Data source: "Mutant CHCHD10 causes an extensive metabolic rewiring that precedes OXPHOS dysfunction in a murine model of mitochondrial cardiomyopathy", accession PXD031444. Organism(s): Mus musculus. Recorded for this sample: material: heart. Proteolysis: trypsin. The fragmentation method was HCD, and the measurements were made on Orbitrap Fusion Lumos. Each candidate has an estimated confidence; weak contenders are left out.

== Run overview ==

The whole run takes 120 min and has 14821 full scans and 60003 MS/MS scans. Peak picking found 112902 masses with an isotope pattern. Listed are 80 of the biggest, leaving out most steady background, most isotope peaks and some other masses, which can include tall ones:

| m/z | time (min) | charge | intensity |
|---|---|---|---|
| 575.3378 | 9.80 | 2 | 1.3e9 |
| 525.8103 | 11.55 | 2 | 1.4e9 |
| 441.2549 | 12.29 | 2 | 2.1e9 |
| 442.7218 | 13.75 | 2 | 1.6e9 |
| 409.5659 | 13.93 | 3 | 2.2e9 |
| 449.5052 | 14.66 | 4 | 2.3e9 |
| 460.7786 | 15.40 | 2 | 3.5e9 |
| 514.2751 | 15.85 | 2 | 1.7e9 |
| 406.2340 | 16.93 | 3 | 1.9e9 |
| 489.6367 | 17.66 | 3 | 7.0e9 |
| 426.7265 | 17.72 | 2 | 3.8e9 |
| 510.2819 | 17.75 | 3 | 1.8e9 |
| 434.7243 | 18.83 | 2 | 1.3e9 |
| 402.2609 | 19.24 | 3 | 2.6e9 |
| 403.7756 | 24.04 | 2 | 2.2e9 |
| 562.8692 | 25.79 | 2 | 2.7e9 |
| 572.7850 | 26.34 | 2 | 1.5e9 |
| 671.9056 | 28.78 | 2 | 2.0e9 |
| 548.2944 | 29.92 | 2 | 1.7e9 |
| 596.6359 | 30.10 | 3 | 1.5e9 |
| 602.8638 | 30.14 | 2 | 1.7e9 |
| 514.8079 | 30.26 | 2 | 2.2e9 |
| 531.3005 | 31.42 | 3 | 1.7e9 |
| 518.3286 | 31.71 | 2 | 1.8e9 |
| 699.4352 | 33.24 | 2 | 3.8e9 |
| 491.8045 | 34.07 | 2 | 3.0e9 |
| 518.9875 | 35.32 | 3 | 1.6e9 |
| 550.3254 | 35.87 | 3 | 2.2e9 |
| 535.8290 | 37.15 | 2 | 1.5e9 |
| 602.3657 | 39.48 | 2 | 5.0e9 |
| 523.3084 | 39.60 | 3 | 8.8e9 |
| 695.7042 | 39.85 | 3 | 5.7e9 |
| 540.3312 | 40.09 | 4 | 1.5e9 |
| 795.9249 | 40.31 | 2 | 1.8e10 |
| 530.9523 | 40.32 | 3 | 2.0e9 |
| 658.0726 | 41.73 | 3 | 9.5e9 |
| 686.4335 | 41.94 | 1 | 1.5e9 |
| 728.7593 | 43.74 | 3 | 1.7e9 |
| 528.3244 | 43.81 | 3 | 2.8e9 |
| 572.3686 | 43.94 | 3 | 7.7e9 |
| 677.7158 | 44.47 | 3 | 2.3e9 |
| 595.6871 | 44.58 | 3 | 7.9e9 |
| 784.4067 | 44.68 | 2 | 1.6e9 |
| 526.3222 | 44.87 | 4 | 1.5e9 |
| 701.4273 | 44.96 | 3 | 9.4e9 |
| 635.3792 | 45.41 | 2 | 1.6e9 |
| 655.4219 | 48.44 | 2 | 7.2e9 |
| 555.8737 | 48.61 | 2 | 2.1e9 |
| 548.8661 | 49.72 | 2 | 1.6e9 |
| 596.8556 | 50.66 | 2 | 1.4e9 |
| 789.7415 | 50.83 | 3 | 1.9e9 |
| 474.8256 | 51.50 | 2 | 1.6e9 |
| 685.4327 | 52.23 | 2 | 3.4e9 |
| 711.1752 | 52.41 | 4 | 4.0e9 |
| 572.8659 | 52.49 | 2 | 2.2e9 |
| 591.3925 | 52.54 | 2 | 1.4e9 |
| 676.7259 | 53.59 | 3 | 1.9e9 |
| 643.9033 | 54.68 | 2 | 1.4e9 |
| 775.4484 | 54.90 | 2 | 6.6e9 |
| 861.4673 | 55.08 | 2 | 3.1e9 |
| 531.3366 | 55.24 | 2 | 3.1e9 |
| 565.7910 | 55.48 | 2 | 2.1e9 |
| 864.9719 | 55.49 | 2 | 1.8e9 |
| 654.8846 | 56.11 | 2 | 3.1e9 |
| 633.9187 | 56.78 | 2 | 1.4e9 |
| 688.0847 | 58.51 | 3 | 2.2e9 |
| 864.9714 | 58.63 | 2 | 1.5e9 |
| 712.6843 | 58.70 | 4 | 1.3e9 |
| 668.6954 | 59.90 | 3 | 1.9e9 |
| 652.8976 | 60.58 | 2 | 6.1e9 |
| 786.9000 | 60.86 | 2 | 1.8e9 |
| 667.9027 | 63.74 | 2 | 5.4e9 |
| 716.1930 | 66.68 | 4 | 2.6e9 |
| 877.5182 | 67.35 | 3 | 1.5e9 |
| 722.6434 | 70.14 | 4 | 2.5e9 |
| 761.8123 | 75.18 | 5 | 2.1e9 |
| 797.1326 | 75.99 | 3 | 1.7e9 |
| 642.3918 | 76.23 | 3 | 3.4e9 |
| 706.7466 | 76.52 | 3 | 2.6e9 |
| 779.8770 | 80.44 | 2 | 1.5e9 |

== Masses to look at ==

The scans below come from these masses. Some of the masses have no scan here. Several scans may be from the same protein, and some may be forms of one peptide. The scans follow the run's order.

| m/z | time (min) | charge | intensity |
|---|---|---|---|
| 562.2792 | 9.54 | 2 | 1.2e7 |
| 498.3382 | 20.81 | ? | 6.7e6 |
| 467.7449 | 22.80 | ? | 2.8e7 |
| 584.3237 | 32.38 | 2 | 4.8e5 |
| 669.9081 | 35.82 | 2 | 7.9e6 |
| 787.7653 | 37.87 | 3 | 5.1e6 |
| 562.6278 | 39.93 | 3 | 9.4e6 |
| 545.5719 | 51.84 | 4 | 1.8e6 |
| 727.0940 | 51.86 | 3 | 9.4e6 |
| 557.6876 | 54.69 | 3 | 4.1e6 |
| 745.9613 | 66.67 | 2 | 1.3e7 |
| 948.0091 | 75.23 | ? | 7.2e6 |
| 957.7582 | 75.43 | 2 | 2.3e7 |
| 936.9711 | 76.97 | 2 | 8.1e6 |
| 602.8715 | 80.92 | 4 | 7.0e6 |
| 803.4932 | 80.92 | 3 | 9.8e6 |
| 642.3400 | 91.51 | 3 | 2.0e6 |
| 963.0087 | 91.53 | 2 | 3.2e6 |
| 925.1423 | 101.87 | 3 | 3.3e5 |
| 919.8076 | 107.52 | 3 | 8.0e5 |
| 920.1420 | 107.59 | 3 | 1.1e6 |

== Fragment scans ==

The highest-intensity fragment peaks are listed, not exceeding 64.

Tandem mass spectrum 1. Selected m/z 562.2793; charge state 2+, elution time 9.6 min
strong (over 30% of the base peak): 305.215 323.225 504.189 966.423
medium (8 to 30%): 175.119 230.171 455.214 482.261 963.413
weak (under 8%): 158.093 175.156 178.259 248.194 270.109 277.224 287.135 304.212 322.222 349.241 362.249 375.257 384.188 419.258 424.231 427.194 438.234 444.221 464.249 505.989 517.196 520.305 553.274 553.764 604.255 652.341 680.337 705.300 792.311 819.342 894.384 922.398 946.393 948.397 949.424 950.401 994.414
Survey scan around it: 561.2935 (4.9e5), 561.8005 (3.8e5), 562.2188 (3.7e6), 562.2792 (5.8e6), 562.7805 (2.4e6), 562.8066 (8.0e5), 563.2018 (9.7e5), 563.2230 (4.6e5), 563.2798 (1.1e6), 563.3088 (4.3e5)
Suggested sequence: (+304.21)-NTC(+57.02)PGDR
Certainty: 90%
Lower-ranked matches: n/a
Protein: Serine hydroxymethyltransferase, mitochondrial (Shmt2, Q9CZN7)
Labelled peaks:
175.12  y1
444.22  y4
604.26  y5
705.30  y6
419.26  b1
520.31  b2
680.34  b3
158.09  y1-NH3
427.19  y4-NH3
652.34  a3
553.27  p-H2O²⁺
553.76  p-NH3²⁺
305.22  whole tag

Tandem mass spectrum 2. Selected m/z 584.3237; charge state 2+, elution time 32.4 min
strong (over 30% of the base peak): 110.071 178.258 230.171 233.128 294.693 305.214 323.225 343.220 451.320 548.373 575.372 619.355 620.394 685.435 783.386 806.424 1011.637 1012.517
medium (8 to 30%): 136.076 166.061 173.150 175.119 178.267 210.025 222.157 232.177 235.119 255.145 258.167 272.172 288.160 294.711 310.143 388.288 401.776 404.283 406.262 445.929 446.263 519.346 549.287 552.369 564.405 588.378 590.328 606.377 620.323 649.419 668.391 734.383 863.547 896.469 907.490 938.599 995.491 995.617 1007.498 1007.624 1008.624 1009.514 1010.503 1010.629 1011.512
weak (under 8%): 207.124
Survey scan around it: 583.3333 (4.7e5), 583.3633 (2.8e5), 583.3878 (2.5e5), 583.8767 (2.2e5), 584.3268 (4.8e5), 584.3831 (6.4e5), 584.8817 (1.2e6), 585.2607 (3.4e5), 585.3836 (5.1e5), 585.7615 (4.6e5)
Suggested sequence: (+304.21)-EDAYIPR
Certainty: 90%
Lower-ranked matches: n/a
Protein: Protein ABHD18 (Abhd18, Q8C1A9)
Labelled peaks:
175.12  y1
272.17  y2
619.36  y5
734.38  y6
549.29  b2
620.32  b3
783.39  b4
896.47  b5
255.15  y2-NH3
406.26  a1
136.08  imm. Y
305.21  whole tag

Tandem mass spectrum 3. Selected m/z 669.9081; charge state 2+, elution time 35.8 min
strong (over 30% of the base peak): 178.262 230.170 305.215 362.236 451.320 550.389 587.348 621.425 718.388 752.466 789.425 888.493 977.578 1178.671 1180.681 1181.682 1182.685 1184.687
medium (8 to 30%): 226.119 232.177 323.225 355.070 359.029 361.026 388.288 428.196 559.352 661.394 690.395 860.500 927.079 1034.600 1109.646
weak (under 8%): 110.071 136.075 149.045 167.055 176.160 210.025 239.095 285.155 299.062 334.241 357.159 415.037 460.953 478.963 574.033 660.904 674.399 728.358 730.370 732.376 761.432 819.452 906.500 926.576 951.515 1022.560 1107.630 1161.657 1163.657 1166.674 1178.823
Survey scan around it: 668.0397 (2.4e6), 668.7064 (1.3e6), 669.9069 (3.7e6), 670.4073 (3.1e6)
Suggested sequence: (+304.21)-GPQMAVK(+304.21)
Certainty: 98%
Lower-ranked matches: n/a
Protein: AHNAK nucleoprotein (Ahnak, E9Q616)
Labelled peaks:
451.32  y1
550.39  y2
621.43  y3
752.47  y4
977.58  y6
362.24  b1
587.35  b3
718.39  b4
789.43  b5
888.49  b6
334.24  a1
559.35  a3
690.40  a4
761.43  a5
860.50  a6
660.90  p-H2O²⁺
661.39  p-NH3²⁺
357.16  internal PQM
428.20  internal PQMA
305.22  whole tag

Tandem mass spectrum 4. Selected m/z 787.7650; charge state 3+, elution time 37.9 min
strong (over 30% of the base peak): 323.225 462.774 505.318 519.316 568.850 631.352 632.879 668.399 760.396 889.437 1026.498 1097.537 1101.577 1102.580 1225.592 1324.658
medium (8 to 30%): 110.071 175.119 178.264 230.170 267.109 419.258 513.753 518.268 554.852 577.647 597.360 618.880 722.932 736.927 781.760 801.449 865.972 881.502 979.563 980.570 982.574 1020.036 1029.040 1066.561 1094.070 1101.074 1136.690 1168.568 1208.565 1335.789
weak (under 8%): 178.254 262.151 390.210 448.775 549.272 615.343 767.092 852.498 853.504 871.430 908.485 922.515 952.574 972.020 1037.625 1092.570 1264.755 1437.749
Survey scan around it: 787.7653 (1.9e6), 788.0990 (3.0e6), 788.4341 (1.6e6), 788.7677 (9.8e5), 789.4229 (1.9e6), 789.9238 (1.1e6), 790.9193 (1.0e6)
Suggested sequence: HLLFRSLGLNLALADPPENDR
Certainty: 40%
Lower-ranked matches: n/a
Protein: VPS35 endosomal protein-sorting factor-like (Vps35l, Q8BWQ6), if the peptide is right
Labelled peaks:
175.12  y1
1026.50  y9
513.75  y9²⁺
1097.54  y10
549.27  y10²⁺
1324.66  y12
1437.75  y13
462.77  b8²⁺
1037.63  b9
519.32  b9²⁺
1264.76  b11
632.88  b11²⁺
1335.79  b12
668.40  b12²⁺
979.56  b18²⁺
1094.07  b20²⁺
781.76  p-H2O³⁺
110.07  imm. H

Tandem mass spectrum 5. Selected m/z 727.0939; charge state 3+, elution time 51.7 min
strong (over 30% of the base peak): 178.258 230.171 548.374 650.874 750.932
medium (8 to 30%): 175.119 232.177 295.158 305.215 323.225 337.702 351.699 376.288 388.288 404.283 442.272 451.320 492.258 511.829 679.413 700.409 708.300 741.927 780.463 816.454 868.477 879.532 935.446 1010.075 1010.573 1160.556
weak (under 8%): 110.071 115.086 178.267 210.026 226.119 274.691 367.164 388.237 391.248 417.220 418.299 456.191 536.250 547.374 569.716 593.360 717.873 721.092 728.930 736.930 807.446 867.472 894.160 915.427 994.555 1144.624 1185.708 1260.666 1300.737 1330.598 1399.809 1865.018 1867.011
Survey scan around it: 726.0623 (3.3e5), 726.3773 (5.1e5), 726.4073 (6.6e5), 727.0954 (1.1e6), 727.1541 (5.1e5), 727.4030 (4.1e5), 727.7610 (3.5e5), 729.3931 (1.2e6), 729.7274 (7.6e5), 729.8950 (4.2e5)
Suggested sequence: (+304.21)-VK(+304.21)GEYDVTMPK(+304.21)
Certainty: 99%
Lower-ranked matches: n/a
Protein: AHNAK nucleoprotein (Ahnak, E9Q616)
Labelled peaks:
451.32  y1
548.37  y2
274.69  y2²⁺
679.41  y3
780.46  y4
879.53  y5
994.56  y6
404.28  b1
511.83  b4²⁺
1185.71  b5
593.36  b5²⁺
1300.74  b6
650.87  b6²⁺
1399.81  b7
700.41  b7²⁺
750.93  b8²⁺
816.45  b9²⁺
741.93  b8-H2O²⁺
807.45  b9-H2O²⁺
376.29  a1
721.09  p-H2O³⁺
305.22  whole tag

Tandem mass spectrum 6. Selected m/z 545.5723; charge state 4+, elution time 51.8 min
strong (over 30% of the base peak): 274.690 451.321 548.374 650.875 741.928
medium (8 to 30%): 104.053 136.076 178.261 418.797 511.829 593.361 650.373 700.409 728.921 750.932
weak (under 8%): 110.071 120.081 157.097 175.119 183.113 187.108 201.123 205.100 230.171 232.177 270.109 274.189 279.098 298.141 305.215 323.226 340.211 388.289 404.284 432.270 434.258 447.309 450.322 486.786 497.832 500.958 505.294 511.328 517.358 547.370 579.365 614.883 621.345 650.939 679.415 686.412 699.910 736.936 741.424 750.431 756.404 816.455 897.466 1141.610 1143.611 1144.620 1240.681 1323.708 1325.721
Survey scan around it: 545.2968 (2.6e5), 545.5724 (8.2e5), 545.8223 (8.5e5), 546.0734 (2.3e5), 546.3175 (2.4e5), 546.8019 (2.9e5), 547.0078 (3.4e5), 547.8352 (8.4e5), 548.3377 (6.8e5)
The same neutral mass as scan 5, at another charge and at about the same time. Recurring here: that scan's b6²⁺, b7²⁺, b8²⁺, b9²⁺, y1, y2, y2²⁺ and y3.
Suggested sequence: (+304.21)-VK(+304.21)GEYDVTMPK(+304.21)
Certainty: 99%
Lower-ranked matches: n/a
Protein: AHNAK nucleoprotein (Ahnak, E9Q616)
Labelled peaks:
451.32  y1
548.37  y2
274.69  y2²⁺
679.42  y3
340.21  y3²⁺
404.28  b1
418.80  b2²⁺
447.31  b3²⁺
511.83  b4²⁺
593.36  b5²⁺
650.88  b6²⁺
700.41  b7²⁺
750.93  b8²⁺
816.46  b9²⁺
741.93  b8-H2O²⁺
183.11  internal VT-H2O
201.12  internal VT
279.10  internal YD
104.05  imm. M
136.08  imm. Y
305.22  whole tag

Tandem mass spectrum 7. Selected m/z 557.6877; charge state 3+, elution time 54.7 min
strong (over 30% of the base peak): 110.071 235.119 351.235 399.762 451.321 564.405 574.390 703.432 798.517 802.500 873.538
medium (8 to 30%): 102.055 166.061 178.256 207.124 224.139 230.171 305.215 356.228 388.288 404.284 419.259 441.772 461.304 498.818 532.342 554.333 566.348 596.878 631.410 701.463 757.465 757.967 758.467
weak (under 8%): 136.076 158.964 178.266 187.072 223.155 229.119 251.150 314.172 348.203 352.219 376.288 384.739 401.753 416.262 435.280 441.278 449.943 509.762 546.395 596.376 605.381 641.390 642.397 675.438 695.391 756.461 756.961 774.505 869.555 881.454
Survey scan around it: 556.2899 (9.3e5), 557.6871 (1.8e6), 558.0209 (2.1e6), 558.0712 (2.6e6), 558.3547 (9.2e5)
Suggested sequence: (+304.21)-VGIEVAPHLK(+304.21)
Certainty: 99%
Lower-ranked matches: n/a
Protein: VPS35 endosomal protein-sorting factor-like (Vps35l, Q8BWQ6)
Labelled peaks:
451.32  y1
564.41  y2
701.46  y3
351.24  y3²⁺
798.52  y4
399.76  y4²⁺
869.56  y5
435.28  y5²⁺
404.28  b1
461.30  b2
574.39  b3
703.43  b4
802.50  b5
873.54  b6
554.33  b8²⁺
596.88  y8-H2O²⁺
376.29  a1
546.40  a3
675.44  a4
774.51  a5
207.12  internal PH-CO
223.16  internal HL-CO
229.12  internal EV
235.12  internal PH
251.15  internal HL
348.20  internal PHL
102.06  imm. E
110.07  imm. H
305.22  whole tag

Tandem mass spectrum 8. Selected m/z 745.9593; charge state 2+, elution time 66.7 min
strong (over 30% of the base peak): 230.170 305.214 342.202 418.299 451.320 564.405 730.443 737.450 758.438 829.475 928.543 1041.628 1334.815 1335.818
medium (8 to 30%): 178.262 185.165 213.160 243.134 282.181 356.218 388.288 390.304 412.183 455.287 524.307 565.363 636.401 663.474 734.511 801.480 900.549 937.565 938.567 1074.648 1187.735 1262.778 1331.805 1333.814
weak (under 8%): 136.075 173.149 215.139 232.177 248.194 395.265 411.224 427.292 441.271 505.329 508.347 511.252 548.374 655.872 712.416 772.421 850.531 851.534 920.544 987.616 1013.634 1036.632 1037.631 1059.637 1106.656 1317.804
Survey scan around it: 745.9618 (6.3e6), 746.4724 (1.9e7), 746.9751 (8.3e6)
Suggested sequence: VLELVSITANK(+304.21)
Certainty: 99%
Lower-ranked matches: n/a
Protein: Serine hydroxymethyltransferase, mitochondrial (Shmt2, Q9CZN7)
Labelled peaks:
451.32  y1
565.36  y2
636.40  y3
737.45  y4
850.53  y5
937.57  y6
1036.63  y7
213.16  b2
342.20  b3
455.29  b4
920.54  y6-NH3
185.17  a2
427.29  a4
356.22  internal LEL
305.21  whole tag
851.53  y5 13C
1037.63  y7 13C

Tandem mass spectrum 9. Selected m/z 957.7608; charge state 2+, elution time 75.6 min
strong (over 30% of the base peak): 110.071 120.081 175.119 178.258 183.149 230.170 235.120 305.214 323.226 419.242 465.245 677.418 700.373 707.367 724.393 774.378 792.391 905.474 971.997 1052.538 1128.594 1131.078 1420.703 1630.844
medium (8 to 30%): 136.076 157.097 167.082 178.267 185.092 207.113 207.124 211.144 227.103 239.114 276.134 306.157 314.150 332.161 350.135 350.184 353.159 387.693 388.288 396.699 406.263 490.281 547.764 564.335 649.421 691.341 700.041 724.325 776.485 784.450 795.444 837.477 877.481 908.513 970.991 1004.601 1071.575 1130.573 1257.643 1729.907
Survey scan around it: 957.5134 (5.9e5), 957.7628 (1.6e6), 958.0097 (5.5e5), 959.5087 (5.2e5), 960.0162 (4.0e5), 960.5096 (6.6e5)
Suggested sequence: no reliable match

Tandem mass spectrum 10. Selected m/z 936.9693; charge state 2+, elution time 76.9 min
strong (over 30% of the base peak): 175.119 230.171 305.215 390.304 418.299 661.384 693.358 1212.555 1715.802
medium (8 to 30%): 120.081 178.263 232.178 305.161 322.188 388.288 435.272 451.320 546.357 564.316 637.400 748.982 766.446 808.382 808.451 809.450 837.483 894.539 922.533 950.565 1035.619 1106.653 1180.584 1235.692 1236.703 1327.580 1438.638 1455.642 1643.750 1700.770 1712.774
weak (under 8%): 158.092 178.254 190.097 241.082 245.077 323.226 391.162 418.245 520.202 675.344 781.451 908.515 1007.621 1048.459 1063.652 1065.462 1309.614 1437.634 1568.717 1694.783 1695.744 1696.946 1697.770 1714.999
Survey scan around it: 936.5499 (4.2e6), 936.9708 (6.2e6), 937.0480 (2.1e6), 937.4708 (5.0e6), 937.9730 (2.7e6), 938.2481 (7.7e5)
Suggested sequence: (+304.21)-IQDFQEDEELFR
Certainty: 99%
Lower-ranked matches: n/a
Protein: Phytanoyl-CoA dioxygenase, peroxisomal (Phyh, O35386)
Labelled peaks:
175.12  y1
322.19  y2
435.27  y3
564.32  y4
693.36  y5
808.38  y6
1212.56  y9
1327.58  y10
1455.64  y11
418.30  b1
546.36  b2
661.38  b3
808.45  b4
1180.58  b7
1309.61  b8
158.09  y1-NH3
305.16  y2-NH3
418.25  y3-NH3
675.34  y5-H2O
1048.46  y8-NH3
1437.63  y11-H2O
390.30  a1
245.08  internal ED
391.16  internal QDF
520.20  internal DFQE
120.08  imm. F
305.22  whole tag

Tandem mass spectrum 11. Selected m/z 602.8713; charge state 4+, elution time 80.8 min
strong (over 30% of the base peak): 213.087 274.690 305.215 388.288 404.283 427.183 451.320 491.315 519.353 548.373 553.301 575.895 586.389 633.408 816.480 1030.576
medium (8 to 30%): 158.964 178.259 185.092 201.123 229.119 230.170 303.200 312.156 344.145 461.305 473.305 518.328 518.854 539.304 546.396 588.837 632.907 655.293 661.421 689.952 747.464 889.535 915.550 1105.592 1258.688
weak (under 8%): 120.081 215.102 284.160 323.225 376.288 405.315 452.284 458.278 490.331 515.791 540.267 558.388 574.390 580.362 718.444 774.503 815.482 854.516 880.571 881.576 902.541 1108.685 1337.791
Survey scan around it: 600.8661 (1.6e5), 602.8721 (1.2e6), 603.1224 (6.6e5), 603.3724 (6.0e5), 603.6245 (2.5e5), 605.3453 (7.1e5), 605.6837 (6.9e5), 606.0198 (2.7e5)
Suggested sequence: (+304.21)-VSLPDVDLDLK(+304.21)GPK(+304.21)
Certainty: 99%
Lower-ranked matches: n/a
Protein: AHNAK nucleoprotein (Ahnak, E9Q616)
Labelled peaks:
451.32  y1
548.37  y2
274.69  y2²⁺
303.20  y3²⁺
519.35  y4²⁺
575.90  y5²⁺
633.41  y6²⁺
689.95  y7²⁺
747.46  y8²⁺
854.52  y10²⁺
404.28  b1
491.32  b2
816.48  b5
915.55  b6
1030.58  b7
1258.69  b9
902.54  b11²⁺
473.31  b2-H2O
586.39  b3-H2O
376.29  a1
185.09  internal PD-CO
201.12  internal SL
213.09  internal PD
215.10  internal DV
229.12  internal DL
312.16  internal PDV
344.15  internal DLD
427.18  internal PDVD
490.33  internal K(+304.21)G
540.27  internal PDVDL
546.40  internal LK(+304.21)
655.29  internal PDVDLD
661.42  internal DLK(+304.21)
718.44  internal DLK(+304.21)G
774.50  internal LDLK(+304.21)
305.22  whole tag

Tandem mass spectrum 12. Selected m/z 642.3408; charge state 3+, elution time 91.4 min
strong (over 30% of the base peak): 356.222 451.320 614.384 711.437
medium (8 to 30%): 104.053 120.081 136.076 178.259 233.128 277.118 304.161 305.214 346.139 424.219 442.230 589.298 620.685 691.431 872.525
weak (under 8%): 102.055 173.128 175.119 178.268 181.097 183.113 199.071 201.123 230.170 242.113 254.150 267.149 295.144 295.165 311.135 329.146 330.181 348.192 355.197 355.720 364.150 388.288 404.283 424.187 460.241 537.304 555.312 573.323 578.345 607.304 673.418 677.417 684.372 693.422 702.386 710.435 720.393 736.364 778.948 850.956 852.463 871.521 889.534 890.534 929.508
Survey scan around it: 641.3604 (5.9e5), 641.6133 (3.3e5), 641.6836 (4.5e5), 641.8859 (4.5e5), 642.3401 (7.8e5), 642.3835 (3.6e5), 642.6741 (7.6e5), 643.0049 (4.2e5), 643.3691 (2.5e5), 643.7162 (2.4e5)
Suggested sequence: ISATSIFFESMPYK(+304.21)
Certainty: 99%
Lower-ranked matches: n/a
Protein: Serine hydroxymethyltransferase, mitochondrial (Shmt2, Q9CZN7) (or a close relative)
Labelled peaks:
451.32  y1
614.38  y2
711.44  y3
356.22  y3²⁺
929.51  y5
201.12  b2
460.24  b5
573.32  b6
720.39  b7
693.42  y3-H2O
183.11  b2-H2O
254.15  b3-H2O
355.20  b4-H2O
442.23  b5-H2O
555.31  b6-H2O
702.39  b7-H2O
173.13  a2
267.15  internal FF-CO
277.12  internal FE
295.14  internal FF
330.18  internal SIF-H2O
346.14  internal FES-H2O
348.19  internal SIF
364.15  internal FES
424.19  internal FFE
102.06  imm. E
104.05  imm. M
120.08  imm. F
136.08  imm. Y
305.21  whole tag

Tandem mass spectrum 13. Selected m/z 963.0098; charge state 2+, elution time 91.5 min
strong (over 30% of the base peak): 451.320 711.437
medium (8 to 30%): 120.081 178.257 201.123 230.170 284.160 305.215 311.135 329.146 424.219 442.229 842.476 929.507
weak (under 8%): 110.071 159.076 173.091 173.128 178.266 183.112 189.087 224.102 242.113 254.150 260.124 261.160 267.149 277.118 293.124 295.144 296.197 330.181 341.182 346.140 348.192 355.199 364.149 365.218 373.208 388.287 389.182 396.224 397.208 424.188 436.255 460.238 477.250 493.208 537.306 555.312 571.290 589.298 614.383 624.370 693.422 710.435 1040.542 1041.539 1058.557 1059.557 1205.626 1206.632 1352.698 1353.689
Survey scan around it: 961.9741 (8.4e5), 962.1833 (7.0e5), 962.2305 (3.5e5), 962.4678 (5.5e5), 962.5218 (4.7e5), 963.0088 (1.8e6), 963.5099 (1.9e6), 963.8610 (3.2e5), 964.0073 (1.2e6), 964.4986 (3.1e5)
Same neutral mass as scan 12, at another charge and at about the same time. Recurring here: scan 12's b2, b5, y1, y2, y3 and y5.
Suggested sequence: ISATSIFFESMPYK(+304.21)
Certainty: 99%
Lower-ranked matches: n/a
Protein: Serine hydroxymethyltransferase, mitochondrial (Shmt2, Q9CZN7) (or a close relative)
Labelled peaks:
451.32  y1
614.38  y2
711.44  y3
842.48  y4
929.51  y5
1058.56  y6
1205.63  y7
1352.70  y8
201.12  b2
373.21  b4
460.24  b5
693.42  y3-H2O
1040.54  y6-H2O
183.11  b2-H2O
254.15  b3-H2O
355.20  b4-H2O
442.23  b5-H2O
555.31  b6-H2O
173.13  a2
159.08  internal SA
173.09  internal AT
189.09  internal TS
242.11  internal SAT-H2O
260.12  internal SAT
261.16  internal IF
267.15  internal FF-CO
277.12  internal FE
295.14  internal FF
330.18  internal SIF-H2O
346.14  internal FES-H2O
348.19  internal SIF
364.15  internal FES
424.19  internal FFE
120.08  imm. F
305.22  whole tag
1041.54  y6-H2O 13C
1059.56  y6 13C
1206.63  y7 13C

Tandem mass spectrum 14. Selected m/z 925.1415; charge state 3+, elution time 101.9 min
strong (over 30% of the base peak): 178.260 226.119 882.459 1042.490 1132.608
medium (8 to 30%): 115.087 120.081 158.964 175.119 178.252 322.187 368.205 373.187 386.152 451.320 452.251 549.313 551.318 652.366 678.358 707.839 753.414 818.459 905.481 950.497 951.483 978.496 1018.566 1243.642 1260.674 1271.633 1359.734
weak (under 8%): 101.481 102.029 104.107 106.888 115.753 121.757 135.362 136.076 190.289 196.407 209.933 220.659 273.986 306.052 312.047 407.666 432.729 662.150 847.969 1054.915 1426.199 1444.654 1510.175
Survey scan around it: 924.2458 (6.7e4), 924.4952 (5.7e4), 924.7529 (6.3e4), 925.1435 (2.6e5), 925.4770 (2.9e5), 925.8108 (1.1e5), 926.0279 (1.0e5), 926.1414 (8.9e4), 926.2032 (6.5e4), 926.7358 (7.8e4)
Suggested sequence: (+304.21)-M(+15.99)VTTEC(+57.02)PQFVQNINIENLFR
Certainty: 99%
Lower-ranked matches: n/a
Protein: Protein S100-A8 (S100a8, P27005)
Labelled peaks:
175.12  y1
322.19  y2
549.31  y4
678.36  y5
905.48  y7
1018.57  y8
1132.61  y9
1260.67  y10
1359.73  y11
452.25  b1
551.32  b2
652.37  b3
753.41  b4
882.46  b5
1042.49  b6
1243.64  y10-NH3
818.46  b5-CH4SO
226.12  internal PQ
373.19  internal PQF
386.15  internal C(+57.02)PQ
120.08  imm. F

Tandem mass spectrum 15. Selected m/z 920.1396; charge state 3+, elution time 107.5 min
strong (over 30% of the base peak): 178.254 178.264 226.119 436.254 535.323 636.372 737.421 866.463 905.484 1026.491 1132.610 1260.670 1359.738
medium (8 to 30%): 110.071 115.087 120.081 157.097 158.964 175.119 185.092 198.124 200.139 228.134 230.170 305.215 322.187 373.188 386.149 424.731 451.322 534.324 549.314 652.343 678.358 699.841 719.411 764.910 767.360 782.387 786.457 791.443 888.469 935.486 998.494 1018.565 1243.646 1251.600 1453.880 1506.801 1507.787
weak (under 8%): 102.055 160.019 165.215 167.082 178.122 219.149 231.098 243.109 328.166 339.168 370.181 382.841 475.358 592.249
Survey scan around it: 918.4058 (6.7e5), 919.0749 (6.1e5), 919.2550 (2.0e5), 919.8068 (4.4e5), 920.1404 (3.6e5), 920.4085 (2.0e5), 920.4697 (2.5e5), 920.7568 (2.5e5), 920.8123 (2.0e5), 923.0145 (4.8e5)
Suggested sequence: (+304.21)-MVTTEC(+57.02)PQFVQNINIENLFR with an M+1 precursor
Certainty: 99%
Lower-ranked matches: n/a
Protein: Protein S100-A8 (S100a8, P27005)
Labelled peaks:
175.12  y1
322.19  y2
549.31  y4
678.36  y5
791.44  y6
905.48  y7
1018.57  y8
1132.61  y9
1260.67  y10
1359.74  y11
1506.80  y12
436.25  b1
535.32  b2
636.37  b3
737.42  b4
866.46  b5
1026.49  b6
1251.60  b8
1243.65  y10-NH3
719.41  b4-H2O
998.49  a6
198.12  internal PQ-CO
200.14  internal VQ-CO
226.12  internal PQ
228.13  internal VQ
231.10  internal TE
243.11  internal QN
373.19  internal PQF
386.15  internal C(+57.02)PQ
102.06  imm. E
120.08  imm. F
305.22  whole tag

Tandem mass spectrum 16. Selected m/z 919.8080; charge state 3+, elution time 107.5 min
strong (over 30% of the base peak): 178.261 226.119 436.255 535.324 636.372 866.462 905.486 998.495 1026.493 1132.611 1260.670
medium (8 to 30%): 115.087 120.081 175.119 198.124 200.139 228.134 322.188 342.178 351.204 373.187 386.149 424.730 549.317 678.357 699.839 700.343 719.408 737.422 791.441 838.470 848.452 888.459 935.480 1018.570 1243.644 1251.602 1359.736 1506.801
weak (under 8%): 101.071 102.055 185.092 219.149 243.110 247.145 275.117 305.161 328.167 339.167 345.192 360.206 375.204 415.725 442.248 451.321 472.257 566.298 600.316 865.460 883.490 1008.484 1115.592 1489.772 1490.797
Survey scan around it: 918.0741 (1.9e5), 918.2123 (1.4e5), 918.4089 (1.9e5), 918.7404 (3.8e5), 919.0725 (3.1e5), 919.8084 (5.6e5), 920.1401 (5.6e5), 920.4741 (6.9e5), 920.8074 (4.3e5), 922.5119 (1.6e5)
Against scan 14, the neutral mass is about 16.00 Da lighter. The peaks in common include that scan's y2, y4, y5, y7, y8, y9, y10 and y11. Shifted by that mass: scan 14's b1 to 436.26, b2 to 535.32, b3 to 636.37, b4 to 737.42, b5 to 866.46.
Suggested sequence: (+304.21)-MVTTEC(+57.02)PQFVQNINIENLFR
Certainty: 99%
Lower-ranked matches: n/a
Protein: Protein S100-A8 (S100a8, P27005)
Labelled peaks:
175.12  y1
322.19  y2
549.32  y4
678.36  y5
791.44  y6
905.49  y7
1018.57  y8
1132.61  y9
1260.67  y10
1359.74  y11
1506.80  y12
436.26  b1
535.32  b2
636.37  b3
737.42  b4
866.46  b5
1026.49  b6
1251.60  b8
305.16  y2-NH3
888.46  y7-NH3
1115.59  y9-NH3
1243.64  y10-NH3
1489.77  y12-NH3
719.41  b4-H2O
848.45  b5-H2O
1008.48  b6-H2O
838.47  a5
998.50  a6
198.12  internal PQ-CO
200.14  internal VQ-CO
219.15  internal FV-CO
226.12  internal PQ
228.13  internal VQ
243.11  internal QN
247.15  internal FV
342.18  internal VQN
373.19  internal PQF
375.20  internal QFV
386.15  internal C(+57.02)PQ
472.26  internal PQFV
600.32  internal PQFVQ
101.07  imm. Q
102.06  imm. E
120.08  imm. F

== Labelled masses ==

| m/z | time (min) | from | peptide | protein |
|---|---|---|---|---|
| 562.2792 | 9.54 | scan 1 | (+304.21)-NTC(+57.02)PGDR | Shmt2 |
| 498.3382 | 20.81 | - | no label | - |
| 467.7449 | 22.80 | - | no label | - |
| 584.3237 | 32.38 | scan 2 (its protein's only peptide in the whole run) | (+304.21)-EDAYIPR | Abhd18 (rests on one peptide) |
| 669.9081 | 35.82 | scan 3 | (+304.21)-GPQMAVK(+304.21) | Ahnak |
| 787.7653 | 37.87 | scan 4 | HLLFRSLGLNLALADPPENDR (only a guess) | Vps35l, if the peptide is right |
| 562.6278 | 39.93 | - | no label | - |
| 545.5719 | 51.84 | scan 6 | (+304.21)-VK(+304.21)GEYDVTMPK(+304.21) | Ahnak |
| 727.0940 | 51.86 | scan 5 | (+304.21)-VK(+304.21)GEYDVTMPK(+304.21) | Ahnak |
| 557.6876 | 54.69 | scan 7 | (+304.21)-VGIEVAPHLK(+304.21) | Vps35l |
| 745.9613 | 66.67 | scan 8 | VLELVSITANK(+304.21) | Shmt2 |
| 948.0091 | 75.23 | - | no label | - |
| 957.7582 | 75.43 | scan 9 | no label | - |
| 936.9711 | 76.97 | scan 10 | (+304.21)-IQDFQEDEELFR | Phyh |
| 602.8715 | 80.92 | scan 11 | (+304.21)-VSLPDVDLDLK(+304.21)GPK(+304.21) | Ahnak |
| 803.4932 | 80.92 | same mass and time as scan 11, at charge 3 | (+304.21)-VSLPDVDLDLK(+304.21)GPK(+304.21) | Ahnak |
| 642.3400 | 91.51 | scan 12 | ISATSIFFESMPYK(+304.21) | Shmt2 (or a close relative) |
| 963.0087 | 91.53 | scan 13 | ISATSIFFESMPYK(+304.21) | Shmt2 (or a close relative) |
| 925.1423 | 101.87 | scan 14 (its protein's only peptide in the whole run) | (+304.21)-M(+15.99)VTTEC(+57.02)PQFVQNINIENLFR | S100a8 (rests on one peptide) |
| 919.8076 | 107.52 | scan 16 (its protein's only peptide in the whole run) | (+304.21)-MVTTEC(+57.02)PQFVQNINIENLFR | S100a8 (rests on one peptide) |
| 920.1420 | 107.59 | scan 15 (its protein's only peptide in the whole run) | (+304.21)-MVTTEC(+57.02)PQFVQNINIENLFR with an M+1 precursor | S100a8 (rests on one peptide) |

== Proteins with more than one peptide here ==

- Scans 1, 8, 12 and 13: 3 peptides of Serine hydroxymethyltransferase, mitochondrial (Shmt2, Q9CZN7). These scans cover residues 183-196 and 399-416 of its 504 residues. 1 of the peptides could also come from a close relative.
- Scans 3, 5, 6 and 11: 3 peptides of AHNAK nucleoprotein (Ahnak, E9Q616). These scans cover residues 537-543, 959-969 and 1066-1079 of its 5656 residues.